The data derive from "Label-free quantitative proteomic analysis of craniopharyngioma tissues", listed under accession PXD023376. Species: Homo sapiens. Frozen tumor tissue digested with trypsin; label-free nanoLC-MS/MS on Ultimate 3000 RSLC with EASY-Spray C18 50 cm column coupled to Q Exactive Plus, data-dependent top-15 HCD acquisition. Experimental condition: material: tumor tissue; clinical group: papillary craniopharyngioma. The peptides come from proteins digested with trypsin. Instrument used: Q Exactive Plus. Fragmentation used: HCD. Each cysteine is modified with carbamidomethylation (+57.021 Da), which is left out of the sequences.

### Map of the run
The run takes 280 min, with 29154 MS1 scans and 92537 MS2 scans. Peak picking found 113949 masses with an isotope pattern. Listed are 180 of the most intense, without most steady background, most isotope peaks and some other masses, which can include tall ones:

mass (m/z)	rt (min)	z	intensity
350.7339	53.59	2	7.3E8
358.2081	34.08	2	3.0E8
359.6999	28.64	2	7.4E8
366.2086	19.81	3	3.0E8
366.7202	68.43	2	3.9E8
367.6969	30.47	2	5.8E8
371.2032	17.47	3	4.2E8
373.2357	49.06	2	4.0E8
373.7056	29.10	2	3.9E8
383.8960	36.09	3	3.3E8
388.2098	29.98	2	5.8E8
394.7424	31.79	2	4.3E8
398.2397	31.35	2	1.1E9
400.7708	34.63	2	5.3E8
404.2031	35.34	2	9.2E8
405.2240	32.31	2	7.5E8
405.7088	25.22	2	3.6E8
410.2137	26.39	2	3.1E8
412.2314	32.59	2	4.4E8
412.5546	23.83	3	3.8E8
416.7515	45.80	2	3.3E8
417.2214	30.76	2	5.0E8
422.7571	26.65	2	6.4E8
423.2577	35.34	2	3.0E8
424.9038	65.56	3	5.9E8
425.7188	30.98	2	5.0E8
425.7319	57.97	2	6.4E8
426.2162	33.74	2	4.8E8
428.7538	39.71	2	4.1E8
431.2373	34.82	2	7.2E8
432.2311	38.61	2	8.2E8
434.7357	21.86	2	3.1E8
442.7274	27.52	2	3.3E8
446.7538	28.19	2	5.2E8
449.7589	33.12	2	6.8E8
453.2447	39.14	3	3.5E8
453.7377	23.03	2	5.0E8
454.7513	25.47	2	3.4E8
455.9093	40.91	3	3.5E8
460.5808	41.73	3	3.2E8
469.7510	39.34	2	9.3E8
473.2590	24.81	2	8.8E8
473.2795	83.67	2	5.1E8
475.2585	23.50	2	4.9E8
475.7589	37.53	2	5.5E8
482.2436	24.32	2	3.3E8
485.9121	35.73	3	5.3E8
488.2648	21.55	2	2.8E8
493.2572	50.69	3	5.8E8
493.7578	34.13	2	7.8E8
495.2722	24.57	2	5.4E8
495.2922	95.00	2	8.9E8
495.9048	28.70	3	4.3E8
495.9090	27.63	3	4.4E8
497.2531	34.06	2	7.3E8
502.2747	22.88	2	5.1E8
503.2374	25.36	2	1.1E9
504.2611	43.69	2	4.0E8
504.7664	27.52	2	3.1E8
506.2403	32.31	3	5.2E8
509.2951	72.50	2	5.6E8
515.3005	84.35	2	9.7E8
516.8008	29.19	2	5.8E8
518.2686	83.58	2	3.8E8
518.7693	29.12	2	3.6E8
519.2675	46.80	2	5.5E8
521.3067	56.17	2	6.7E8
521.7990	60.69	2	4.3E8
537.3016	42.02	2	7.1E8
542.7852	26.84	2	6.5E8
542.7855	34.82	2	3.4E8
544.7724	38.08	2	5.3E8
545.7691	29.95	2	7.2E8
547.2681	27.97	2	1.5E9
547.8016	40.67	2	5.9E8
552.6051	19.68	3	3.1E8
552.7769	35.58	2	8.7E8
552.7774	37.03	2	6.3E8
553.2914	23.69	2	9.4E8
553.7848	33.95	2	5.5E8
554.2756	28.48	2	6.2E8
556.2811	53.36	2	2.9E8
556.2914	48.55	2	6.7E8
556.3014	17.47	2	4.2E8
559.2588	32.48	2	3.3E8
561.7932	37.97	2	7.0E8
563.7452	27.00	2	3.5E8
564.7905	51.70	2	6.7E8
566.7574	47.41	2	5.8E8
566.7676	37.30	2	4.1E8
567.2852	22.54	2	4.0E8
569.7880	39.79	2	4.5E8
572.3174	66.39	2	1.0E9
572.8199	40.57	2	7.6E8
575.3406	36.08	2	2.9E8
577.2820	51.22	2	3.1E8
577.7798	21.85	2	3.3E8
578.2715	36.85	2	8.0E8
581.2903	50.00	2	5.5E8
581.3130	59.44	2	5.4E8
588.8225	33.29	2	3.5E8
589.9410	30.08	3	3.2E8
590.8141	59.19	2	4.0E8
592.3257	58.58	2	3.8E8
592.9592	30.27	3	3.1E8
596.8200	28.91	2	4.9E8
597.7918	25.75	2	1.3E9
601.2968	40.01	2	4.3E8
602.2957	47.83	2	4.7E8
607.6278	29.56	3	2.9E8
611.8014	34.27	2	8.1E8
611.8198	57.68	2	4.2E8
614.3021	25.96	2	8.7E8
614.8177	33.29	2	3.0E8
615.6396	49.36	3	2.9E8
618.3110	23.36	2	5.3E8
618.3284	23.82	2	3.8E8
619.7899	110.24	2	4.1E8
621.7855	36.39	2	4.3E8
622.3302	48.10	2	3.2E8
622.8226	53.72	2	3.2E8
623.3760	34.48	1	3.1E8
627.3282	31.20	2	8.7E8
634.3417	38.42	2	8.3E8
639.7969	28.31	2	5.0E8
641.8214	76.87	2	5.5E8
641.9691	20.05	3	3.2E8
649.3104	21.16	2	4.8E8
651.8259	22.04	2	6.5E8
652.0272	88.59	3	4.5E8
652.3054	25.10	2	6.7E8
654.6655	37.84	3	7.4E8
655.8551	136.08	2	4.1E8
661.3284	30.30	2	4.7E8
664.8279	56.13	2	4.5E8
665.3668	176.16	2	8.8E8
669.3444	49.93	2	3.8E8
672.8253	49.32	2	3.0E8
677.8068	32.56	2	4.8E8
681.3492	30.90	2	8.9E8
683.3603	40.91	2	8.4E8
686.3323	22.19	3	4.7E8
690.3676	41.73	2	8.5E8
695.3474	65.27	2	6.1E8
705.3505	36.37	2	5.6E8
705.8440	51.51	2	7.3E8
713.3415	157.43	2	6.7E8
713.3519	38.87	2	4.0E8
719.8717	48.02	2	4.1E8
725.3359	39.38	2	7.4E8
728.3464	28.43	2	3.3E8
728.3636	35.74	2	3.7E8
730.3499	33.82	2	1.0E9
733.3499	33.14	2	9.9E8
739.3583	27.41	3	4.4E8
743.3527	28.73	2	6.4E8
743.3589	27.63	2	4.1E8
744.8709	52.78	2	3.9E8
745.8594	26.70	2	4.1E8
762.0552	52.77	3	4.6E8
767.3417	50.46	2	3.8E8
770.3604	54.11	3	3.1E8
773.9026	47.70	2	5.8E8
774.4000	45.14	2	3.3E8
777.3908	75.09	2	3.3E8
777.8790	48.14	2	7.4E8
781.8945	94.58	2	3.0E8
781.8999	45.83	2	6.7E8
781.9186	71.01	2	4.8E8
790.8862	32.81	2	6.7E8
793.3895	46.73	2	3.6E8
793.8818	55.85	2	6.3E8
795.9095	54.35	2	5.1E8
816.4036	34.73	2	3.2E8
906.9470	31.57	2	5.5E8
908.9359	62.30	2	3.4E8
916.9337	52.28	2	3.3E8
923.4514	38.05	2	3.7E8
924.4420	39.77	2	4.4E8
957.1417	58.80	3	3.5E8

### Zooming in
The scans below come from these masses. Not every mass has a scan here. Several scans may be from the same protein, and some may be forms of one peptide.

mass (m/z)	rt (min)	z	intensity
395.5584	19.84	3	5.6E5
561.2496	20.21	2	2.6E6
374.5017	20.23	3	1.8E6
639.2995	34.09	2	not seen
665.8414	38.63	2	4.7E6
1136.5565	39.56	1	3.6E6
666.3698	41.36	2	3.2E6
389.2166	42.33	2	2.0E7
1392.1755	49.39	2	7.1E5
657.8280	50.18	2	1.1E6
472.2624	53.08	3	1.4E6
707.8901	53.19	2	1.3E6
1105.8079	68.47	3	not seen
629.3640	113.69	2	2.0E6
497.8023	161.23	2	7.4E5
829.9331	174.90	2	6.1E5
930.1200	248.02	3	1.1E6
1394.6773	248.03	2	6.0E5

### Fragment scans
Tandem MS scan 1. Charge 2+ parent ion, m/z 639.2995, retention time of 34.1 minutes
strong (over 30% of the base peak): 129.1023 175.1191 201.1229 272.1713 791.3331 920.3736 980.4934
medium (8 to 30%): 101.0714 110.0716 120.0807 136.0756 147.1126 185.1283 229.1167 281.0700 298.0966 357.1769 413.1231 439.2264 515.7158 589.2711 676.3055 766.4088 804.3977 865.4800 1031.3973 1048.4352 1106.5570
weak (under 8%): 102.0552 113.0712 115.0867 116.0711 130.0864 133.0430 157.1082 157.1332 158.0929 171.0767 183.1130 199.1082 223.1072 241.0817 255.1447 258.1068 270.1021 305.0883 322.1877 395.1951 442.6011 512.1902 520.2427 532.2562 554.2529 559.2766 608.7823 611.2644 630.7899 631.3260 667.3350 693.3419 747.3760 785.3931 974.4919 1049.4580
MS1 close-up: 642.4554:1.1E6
Interpretation: CHDVVIDTYR
Confidence: confident, 99%
From: Spermatogenesis-defective protein 39 homolog (VIPAS39, Q9H9C1)
Interpreted peaks: 175.1191 y1, 439.2264 y3, 554.2529 y4, 667.3350 y5, 766.4088 y6, 865.4800 y7, 980.4934 y8, 559.2766 y9(2+), 298.0966 b2, 413.1231 b3, 512.1902 b4, 611.2644 b5, 157.1082 y1-H2O, 158.0929 y1-NH3, 133.0430 a1, 270.1021 a2, 630.7899 prec-NH3(2+), 110.0716 imm(H), 136.0756 imm(Y)

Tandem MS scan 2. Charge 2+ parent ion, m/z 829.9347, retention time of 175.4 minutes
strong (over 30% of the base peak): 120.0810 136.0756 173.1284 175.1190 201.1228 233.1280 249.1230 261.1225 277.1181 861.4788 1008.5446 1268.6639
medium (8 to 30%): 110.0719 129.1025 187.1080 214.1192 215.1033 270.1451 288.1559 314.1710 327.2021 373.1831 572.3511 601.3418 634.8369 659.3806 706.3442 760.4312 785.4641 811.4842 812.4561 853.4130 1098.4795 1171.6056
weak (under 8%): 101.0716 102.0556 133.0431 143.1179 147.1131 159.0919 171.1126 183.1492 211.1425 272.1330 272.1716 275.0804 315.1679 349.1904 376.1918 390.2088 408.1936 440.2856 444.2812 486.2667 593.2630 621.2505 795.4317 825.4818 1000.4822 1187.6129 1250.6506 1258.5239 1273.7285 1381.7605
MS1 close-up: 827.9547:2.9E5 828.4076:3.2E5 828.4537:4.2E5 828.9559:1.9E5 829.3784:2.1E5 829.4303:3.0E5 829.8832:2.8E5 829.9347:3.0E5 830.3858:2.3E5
Interpretation: none found
Part of the spectrum fits: FEIPYFTTSGIQVR/2 at m/z 829.43, with 175.1190 y1, 277.1181 b2, 572.3511 y5, 659.3806 y6, 760.4312 y7, 861.4788 y8, 1008.5446 y9, 1171.6056 y10, 1268.6639 y11

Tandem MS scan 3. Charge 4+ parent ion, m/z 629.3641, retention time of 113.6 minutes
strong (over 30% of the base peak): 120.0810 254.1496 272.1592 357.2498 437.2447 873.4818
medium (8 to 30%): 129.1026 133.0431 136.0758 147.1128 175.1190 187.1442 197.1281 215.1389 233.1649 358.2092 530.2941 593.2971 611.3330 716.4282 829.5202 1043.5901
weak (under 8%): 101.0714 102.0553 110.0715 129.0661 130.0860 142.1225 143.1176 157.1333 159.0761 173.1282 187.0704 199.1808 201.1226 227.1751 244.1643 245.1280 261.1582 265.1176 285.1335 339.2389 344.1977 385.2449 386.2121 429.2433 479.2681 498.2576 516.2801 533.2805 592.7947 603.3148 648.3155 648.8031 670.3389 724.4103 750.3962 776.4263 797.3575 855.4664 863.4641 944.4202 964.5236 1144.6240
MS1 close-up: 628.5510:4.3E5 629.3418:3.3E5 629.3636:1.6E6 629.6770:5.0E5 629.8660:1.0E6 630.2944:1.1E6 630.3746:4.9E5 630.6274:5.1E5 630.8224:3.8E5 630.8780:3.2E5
Interpretation: IGFAEKVAAKVAALTGLPFVTAPNK at M+1
Confidence: fairly confident, 90%
From: Fumarate hydratase, mitochondrial (FH, P07954)
Interpreted peaks: 147.1128 y1, 261.1582 y2, 358.2092 y3, 429.2433 y4, 530.2941 y5, 776.4263 y7, 873.4818 y8, 437.2447 y8(2+), 1043.5901 y10, 1144.6240 y11, 129.1026 y1-H2O, 130.0860 y1-NH3, 855.4664 y8-H2O, 143.1176 a2, 254.1496 int. LTG-H2O, 272.1592 int. LTG, 344.1977 int. PFV, 385.2449 int. LTGL, 516.2801 int. PFVTA, 102.0553 imm(E), 120.0810 imm(F)

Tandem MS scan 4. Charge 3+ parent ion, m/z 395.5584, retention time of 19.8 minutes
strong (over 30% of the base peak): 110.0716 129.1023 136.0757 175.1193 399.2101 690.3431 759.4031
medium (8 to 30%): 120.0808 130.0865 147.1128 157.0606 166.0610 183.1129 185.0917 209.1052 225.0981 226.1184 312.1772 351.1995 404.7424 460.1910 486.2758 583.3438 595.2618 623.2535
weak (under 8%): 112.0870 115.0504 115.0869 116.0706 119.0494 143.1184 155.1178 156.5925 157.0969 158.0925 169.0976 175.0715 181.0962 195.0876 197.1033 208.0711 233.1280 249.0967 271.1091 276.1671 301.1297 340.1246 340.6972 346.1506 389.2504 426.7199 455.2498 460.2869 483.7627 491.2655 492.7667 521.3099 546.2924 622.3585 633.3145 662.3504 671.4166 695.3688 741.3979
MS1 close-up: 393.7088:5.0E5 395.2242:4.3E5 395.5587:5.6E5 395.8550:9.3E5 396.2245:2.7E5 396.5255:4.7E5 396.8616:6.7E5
Interpretation: KAPQHTAVGFK at M+1
Confidence: fairly confident, 85%
Other contenders: KFIAYCRVK (doubtful, 10%)
Different peptides fit this precursor.
Interpreted peaks for the leading candidate: 147.1128 y1, 351.1995 y3, 521.3099 y5, 622.3585 y6, 759.4031 y7, 492.7667 y9(2+), 129.1023 y1-H2O, 130.0865 y1-NH3, 741.3979 y7-H2O, 483.7627 y9-H2O(2+), 183.1129 b2-NH3, 110.0716 imm(H), 120.0808 imm(F)

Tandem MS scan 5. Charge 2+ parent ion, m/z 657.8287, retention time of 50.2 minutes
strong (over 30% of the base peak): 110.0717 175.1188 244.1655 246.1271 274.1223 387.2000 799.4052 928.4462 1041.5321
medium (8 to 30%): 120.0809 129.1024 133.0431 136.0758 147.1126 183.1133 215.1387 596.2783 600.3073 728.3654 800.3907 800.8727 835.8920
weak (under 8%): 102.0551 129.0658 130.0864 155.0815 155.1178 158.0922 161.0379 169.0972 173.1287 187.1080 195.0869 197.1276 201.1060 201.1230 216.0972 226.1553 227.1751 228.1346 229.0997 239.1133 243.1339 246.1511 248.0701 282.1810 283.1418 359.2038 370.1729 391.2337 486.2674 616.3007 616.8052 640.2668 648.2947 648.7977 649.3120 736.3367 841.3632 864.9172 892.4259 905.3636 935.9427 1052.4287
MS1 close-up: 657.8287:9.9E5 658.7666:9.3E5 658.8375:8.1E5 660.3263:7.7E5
Interpretation: CILEAQNVPDR
Confidence: confident, 99%
From: Immunoglobulin superfamily member 3 (IGSF3, O75054)
Interpreted peaks: 175.1188 y1, 486.2674 y4, 600.3073 y5, 728.3654 y6, 799.4052 y7, 1041.5321 y9, 274.1223 b2, 928.4462 b8, 158.0922 y1-NH3, 370.1729 y3-NH3, 133.0431 a1, 246.1271 a2, 649.3120 prec-NH3(2+), 197.1276 int. VP, 215.1387 int. LE-CO, 227.1751 int. IL, 243.1339 int. LE, 102.0551 imm(E)

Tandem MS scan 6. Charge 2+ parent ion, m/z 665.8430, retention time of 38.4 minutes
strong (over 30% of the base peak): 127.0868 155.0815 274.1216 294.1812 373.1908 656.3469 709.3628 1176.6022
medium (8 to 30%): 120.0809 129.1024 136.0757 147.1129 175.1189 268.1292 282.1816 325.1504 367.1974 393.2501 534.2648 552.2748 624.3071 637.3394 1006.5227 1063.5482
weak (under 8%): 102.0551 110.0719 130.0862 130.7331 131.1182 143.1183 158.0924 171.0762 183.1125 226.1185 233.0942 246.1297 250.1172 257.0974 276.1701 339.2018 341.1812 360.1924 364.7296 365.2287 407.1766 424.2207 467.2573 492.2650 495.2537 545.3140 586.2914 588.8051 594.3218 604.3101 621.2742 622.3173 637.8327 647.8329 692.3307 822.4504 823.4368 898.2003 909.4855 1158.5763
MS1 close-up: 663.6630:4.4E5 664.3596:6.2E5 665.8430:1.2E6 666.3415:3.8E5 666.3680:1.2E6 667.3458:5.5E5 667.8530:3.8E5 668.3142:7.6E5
Interpretation: GPP[+15.9949]GPSIP[+15.9949]GPP[+15.9949]GPR
Confidence: tentative, 55%
Other contenders: other (tentative, 45%)
From: Collagen alpha-1(XVII) chain (COL17A1, Q9UMD9), if the peptide is right
Interpreted peaks: 175.1189 y1, 709.3628 y7, 822.4504 y8, 909.4855 y9, 1006.5227 y10, 1063.5482 y11, 1176.6022 y12, 588.8051 y12(2+), 155.0815 b2, 268.1292 b3, 325.1504 b4, 622.3173 b7, 158.0924 y1-NH3, 692.3307 y7-NH3, 495.2537 y10-NH3(2+), 250.1172 b3-H2O, 604.3101 b7-H2O, 127.0868 a2, 594.3218 a7, 171.0762 int. P[+15.9949]G

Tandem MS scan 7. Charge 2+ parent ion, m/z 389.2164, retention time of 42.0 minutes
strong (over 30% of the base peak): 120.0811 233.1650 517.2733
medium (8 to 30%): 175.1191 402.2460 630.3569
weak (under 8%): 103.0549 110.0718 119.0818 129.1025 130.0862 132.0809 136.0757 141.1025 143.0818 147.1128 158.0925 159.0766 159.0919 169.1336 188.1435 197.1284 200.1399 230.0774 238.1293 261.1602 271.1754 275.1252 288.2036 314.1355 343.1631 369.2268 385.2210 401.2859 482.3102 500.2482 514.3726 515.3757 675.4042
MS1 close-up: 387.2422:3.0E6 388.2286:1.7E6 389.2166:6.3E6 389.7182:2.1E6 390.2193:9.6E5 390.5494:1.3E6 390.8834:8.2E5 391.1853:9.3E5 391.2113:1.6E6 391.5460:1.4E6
Interpretation: not identified

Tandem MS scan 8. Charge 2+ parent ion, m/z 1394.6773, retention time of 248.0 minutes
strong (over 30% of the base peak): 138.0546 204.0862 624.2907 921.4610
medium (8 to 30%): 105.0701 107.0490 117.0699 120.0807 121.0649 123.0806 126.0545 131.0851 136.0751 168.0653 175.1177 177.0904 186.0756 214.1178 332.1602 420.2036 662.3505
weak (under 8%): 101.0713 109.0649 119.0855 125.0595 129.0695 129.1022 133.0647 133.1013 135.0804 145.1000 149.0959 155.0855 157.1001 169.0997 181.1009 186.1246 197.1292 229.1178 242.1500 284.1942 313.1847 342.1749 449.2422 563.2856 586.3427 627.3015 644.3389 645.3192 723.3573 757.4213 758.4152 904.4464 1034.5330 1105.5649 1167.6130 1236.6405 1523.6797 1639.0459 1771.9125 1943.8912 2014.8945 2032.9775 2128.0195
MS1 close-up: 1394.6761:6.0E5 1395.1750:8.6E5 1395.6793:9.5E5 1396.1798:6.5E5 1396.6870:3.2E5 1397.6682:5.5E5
Interpretation: TTFVNVIASGQFNEDMIPTVGFNMR
Confidence: fairly confident, 90%
From: ADP-ribosylation factor-like protein 8A (ARL8A, Q96BM9)
Interpreted peaks: 175.1177 y1, 420.2036 y3, 624.2907 y5, 723.3573 y6, 921.4610 y8, 1034.5330 y9, 1523.6797 y13, 449.2422 b4, 563.2856 b5, 662.3505 b6, 904.4464 y8-NH3, 332.1602 b3-H2O, 644.3389 b6-H2O, 645.3192 b6-NH3, 757.4213 b7-H2O, 758.4152 b7-NH3, 186.1246 int. VN-CO, 214.1178 int. VN, 284.1942 int. VIA, 313.1847 int. VNV, 101.0713 imm(Q), 120.0807 imm(F)

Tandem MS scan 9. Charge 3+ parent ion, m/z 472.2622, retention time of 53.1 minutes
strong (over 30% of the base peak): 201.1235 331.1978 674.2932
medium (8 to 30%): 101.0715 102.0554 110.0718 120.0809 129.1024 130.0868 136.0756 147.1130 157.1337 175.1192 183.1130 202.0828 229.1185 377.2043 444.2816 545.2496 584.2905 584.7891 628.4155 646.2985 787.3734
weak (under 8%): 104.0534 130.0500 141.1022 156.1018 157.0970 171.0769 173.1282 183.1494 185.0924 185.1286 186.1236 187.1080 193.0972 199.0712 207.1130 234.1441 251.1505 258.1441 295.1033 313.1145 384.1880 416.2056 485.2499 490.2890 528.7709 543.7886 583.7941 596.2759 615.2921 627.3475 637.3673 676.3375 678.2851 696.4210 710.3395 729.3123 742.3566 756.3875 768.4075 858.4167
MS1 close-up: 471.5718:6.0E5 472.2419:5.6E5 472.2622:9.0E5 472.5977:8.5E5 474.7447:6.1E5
Interpretation: RVCEEIAIIPSK
Confidence: confident, 99%
From: Small ribosomal subunit protein eS17 (RPS17, P08708)
Interpreted peaks: 147.1130 y1, 234.1441 y2, 331.1978 y3, 444.2816 y4, 416.2056 b3, 545.2496 b4, 674.2932 b5, 787.3734 b6, 858.4167 b7, 129.1024 y1-H2O, 130.0868 y1-NH3, 157.0970 y3-H2O(2+), 120.0809 b2-NH3(2+), 646.2985 a5, 102.0554 imm(E)

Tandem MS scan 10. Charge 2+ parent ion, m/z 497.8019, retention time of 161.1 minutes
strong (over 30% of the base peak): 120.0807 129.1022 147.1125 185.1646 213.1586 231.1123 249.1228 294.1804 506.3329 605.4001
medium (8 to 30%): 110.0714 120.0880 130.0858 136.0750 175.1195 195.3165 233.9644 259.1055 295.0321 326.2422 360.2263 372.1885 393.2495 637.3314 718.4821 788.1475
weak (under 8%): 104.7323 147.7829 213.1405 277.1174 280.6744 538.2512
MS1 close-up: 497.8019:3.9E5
Interpretation: EFLVLVFK
Confidence: confident, 99%
From: Cornulin (CRNN, Q9UBG3)
Interpreted peaks: 147.1125 y1, 294.1804 y2, 393.2495 y3, 506.3329 y4, 605.4001 y5, 718.4821 y6, 277.1174 b2, 129.1022 y1-H2O, 130.0858 y1-NH3, 259.1055 b2-H2O, 372.1885 b3-H2O, 249.1228 a2, 185.1646 int. LV-CO, 213.1586 int. LV, 326.2422 int. LVL, 360.2263 int. FLV, 120.0807 imm(F)

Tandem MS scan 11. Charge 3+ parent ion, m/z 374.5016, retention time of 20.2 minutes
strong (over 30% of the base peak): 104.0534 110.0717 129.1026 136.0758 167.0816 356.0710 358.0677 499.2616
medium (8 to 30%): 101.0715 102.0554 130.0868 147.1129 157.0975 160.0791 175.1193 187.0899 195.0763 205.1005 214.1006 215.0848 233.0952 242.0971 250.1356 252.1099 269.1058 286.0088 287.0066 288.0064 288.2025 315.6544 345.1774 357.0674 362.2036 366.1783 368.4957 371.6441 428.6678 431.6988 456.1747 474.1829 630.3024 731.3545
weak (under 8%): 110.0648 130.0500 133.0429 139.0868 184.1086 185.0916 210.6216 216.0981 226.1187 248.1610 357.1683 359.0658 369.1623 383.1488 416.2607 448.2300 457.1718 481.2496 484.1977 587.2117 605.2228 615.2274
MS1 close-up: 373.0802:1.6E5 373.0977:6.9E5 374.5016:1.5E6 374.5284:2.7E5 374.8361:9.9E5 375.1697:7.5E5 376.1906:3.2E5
Interpretation: QMMTMHNTK
Confidence: confident, 99%
From: ATP synthase F(0) complex subunit a (MT-ATP6, P00846)
Interpreted peaks: 147.1129 y1, 248.1610 y2, 362.2036 y3, 499.2616 y4, 250.1356 y4(2+), 630.3024 y5, 315.6544 y5(2+), 731.3545 y6, 366.1783 y6(2+), 431.6988 y7(2+), 129.1026 y1-H2O, 130.0868 y1-NH3, 345.1774 y3-NH3, 481.2496 y4-H2O, 242.0971 b2-H2O, 474.1829 b4-H2O, 605.2228 b5-H2O, 371.6441 b6-H2O(2+), 428.6678 b7-H2O(2+), 101.0715 a1, 368.4957 prec-H2O(3+), 205.1005 int. MT-CO, 215.0848 int. MT-H2O, 216.0981 int. NT, 233.0952 int. MT, 252.1099 int. HN, 269.1058 int. MH, 383.1488 int. MHN, 484.1977 int. TMHN, 104.0534 imm(M), 110.0717 imm(H)

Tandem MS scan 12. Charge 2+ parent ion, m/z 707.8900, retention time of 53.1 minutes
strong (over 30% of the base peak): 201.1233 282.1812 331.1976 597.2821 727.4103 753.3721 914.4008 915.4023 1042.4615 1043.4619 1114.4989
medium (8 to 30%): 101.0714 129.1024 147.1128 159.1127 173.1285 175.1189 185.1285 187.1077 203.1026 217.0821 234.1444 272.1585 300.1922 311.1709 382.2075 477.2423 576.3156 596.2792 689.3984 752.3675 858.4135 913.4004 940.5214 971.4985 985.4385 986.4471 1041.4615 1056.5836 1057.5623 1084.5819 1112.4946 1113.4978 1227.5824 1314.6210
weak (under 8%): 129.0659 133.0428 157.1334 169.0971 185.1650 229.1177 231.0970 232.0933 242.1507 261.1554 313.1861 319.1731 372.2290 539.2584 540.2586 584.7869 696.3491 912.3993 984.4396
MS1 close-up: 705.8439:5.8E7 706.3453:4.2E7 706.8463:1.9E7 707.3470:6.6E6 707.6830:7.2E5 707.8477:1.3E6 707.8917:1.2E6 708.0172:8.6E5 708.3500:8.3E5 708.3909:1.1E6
Same neutral mass as scan 9, at another charge and at about the same time. Shared peaks include that scan's b7, y1, y2 and y3.
Interpretation: RVCEEIAIIPSK
Confidence: fairly confident, 90%
From: Small ribosomal subunit protein eS17 (RPS17, P08708)
Interpreted peaks: 147.1128 y1, 234.1444 y2, 331.1976 y3, 858.4135 b7, 971.4985 b8, 1084.5819 b9, 129.1024 y1-H2O, 313.1861 y3-H2O, 477.2423 b8-H2O(2+), 1056.5836 a9, 133.0428 imm(C(cam))

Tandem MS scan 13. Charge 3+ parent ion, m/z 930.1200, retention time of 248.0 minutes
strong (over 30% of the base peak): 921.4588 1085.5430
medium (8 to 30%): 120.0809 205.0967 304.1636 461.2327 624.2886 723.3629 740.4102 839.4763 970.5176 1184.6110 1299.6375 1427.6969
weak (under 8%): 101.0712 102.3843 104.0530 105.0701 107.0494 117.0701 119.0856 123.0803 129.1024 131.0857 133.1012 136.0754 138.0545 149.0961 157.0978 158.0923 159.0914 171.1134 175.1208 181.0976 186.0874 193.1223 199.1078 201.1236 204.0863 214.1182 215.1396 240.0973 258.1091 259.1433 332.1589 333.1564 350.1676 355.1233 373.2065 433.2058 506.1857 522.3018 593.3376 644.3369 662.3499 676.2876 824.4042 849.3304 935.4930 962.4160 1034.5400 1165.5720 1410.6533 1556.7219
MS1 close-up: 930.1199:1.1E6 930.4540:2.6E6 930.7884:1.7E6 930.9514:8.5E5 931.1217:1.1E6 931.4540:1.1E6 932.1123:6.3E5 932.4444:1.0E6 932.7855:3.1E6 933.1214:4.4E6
Same neutral mass as scan 8, in a different charge state and at about the same time. The peaks in common include scan 8's b6, y1, y5, y6, y8 and y9.
Interpretation: TTFVNVIASGQFNEDMIPTVGFNMR
Confidence: fairly confident, 90%
From: ADP-ribosylation factor-like protein 8A (ARL8A, Q96BM9)
Interpreted peaks: 175.1208 y1, 624.2886 y5, 723.3629 y6, 824.4042 y7, 921.4588 y8, 461.2327 y8(2+), 1034.5400 y9, 1165.5720 y10, 350.1676 b3, 662.3499 b6, 158.0923 y1-NH3, 332.1589 b3-H2O, 644.3369 b6-H2O, 333.1564 int. GQF, 506.1857 int. FNED, 101.0712 imm(Q), 104.0530 imm(M), 120.0809 imm(F)
Probable second peptide in the scan: FGVEQDVDMVFASFIR/2 at m/z 930.45, with 205.0967 b2, 304.1636 b3, 433.2058 b4, 522.3018 y4, 593.3376 y5, 676.2876 b6, 740.4102 y6, 839.4763 y7, 970.5176 y8, 1085.5430 y9, 1184.6110 y10, 1299.6375 y11, 1427.6969 y12

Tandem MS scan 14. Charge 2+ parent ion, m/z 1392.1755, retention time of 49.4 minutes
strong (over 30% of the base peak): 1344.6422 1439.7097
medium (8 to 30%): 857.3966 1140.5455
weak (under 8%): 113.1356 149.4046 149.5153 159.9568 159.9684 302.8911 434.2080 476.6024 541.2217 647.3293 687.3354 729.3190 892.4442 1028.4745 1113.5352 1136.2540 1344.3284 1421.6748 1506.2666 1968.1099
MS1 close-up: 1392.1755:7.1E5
Interpretation: none found

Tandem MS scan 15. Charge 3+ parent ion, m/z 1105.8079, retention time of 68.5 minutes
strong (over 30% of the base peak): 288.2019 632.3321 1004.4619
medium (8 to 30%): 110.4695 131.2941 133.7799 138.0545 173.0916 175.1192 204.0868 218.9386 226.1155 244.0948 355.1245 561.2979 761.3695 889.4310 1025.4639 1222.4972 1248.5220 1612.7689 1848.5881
Interpretation: unassigned

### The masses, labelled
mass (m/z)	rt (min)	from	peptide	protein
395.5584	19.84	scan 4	KAPQHTAVGFK at M+1	-
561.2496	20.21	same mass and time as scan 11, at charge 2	QMMTMHNTK	MT-ATP6
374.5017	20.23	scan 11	QMMTMHNTK	MT-ATP6
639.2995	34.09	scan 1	CHDVVIDTYR	VIPAS39
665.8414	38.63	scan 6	GPP[+15.9949]GPSIP[+15.9949]GPP[+15.9949]GPR (uncertain)	COL17A1, if the peptide is right
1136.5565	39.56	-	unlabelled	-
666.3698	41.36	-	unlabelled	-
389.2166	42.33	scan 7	unlabelled	-
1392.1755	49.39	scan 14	unlabelled	-
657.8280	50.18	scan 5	CILEAQNVPDR	IGSF3
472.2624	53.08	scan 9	RVCEEIAIIPSK	RPS17
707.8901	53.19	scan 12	RVCEEIAIIPSK	RPS17
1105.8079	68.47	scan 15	unlabelled	-
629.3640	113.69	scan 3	IGFAEKVAAKVAALTGLPFVTAPNK at M+1	FH
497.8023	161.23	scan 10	EFLVLVFK	CRNN
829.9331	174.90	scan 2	unlabelled	-
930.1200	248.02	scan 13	TTFVNVIASGQFNEDMIPTVGFNMR	ARL8A
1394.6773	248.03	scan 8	TTFVNVIASGQFNEDMIPTVGFNMR	ARL8A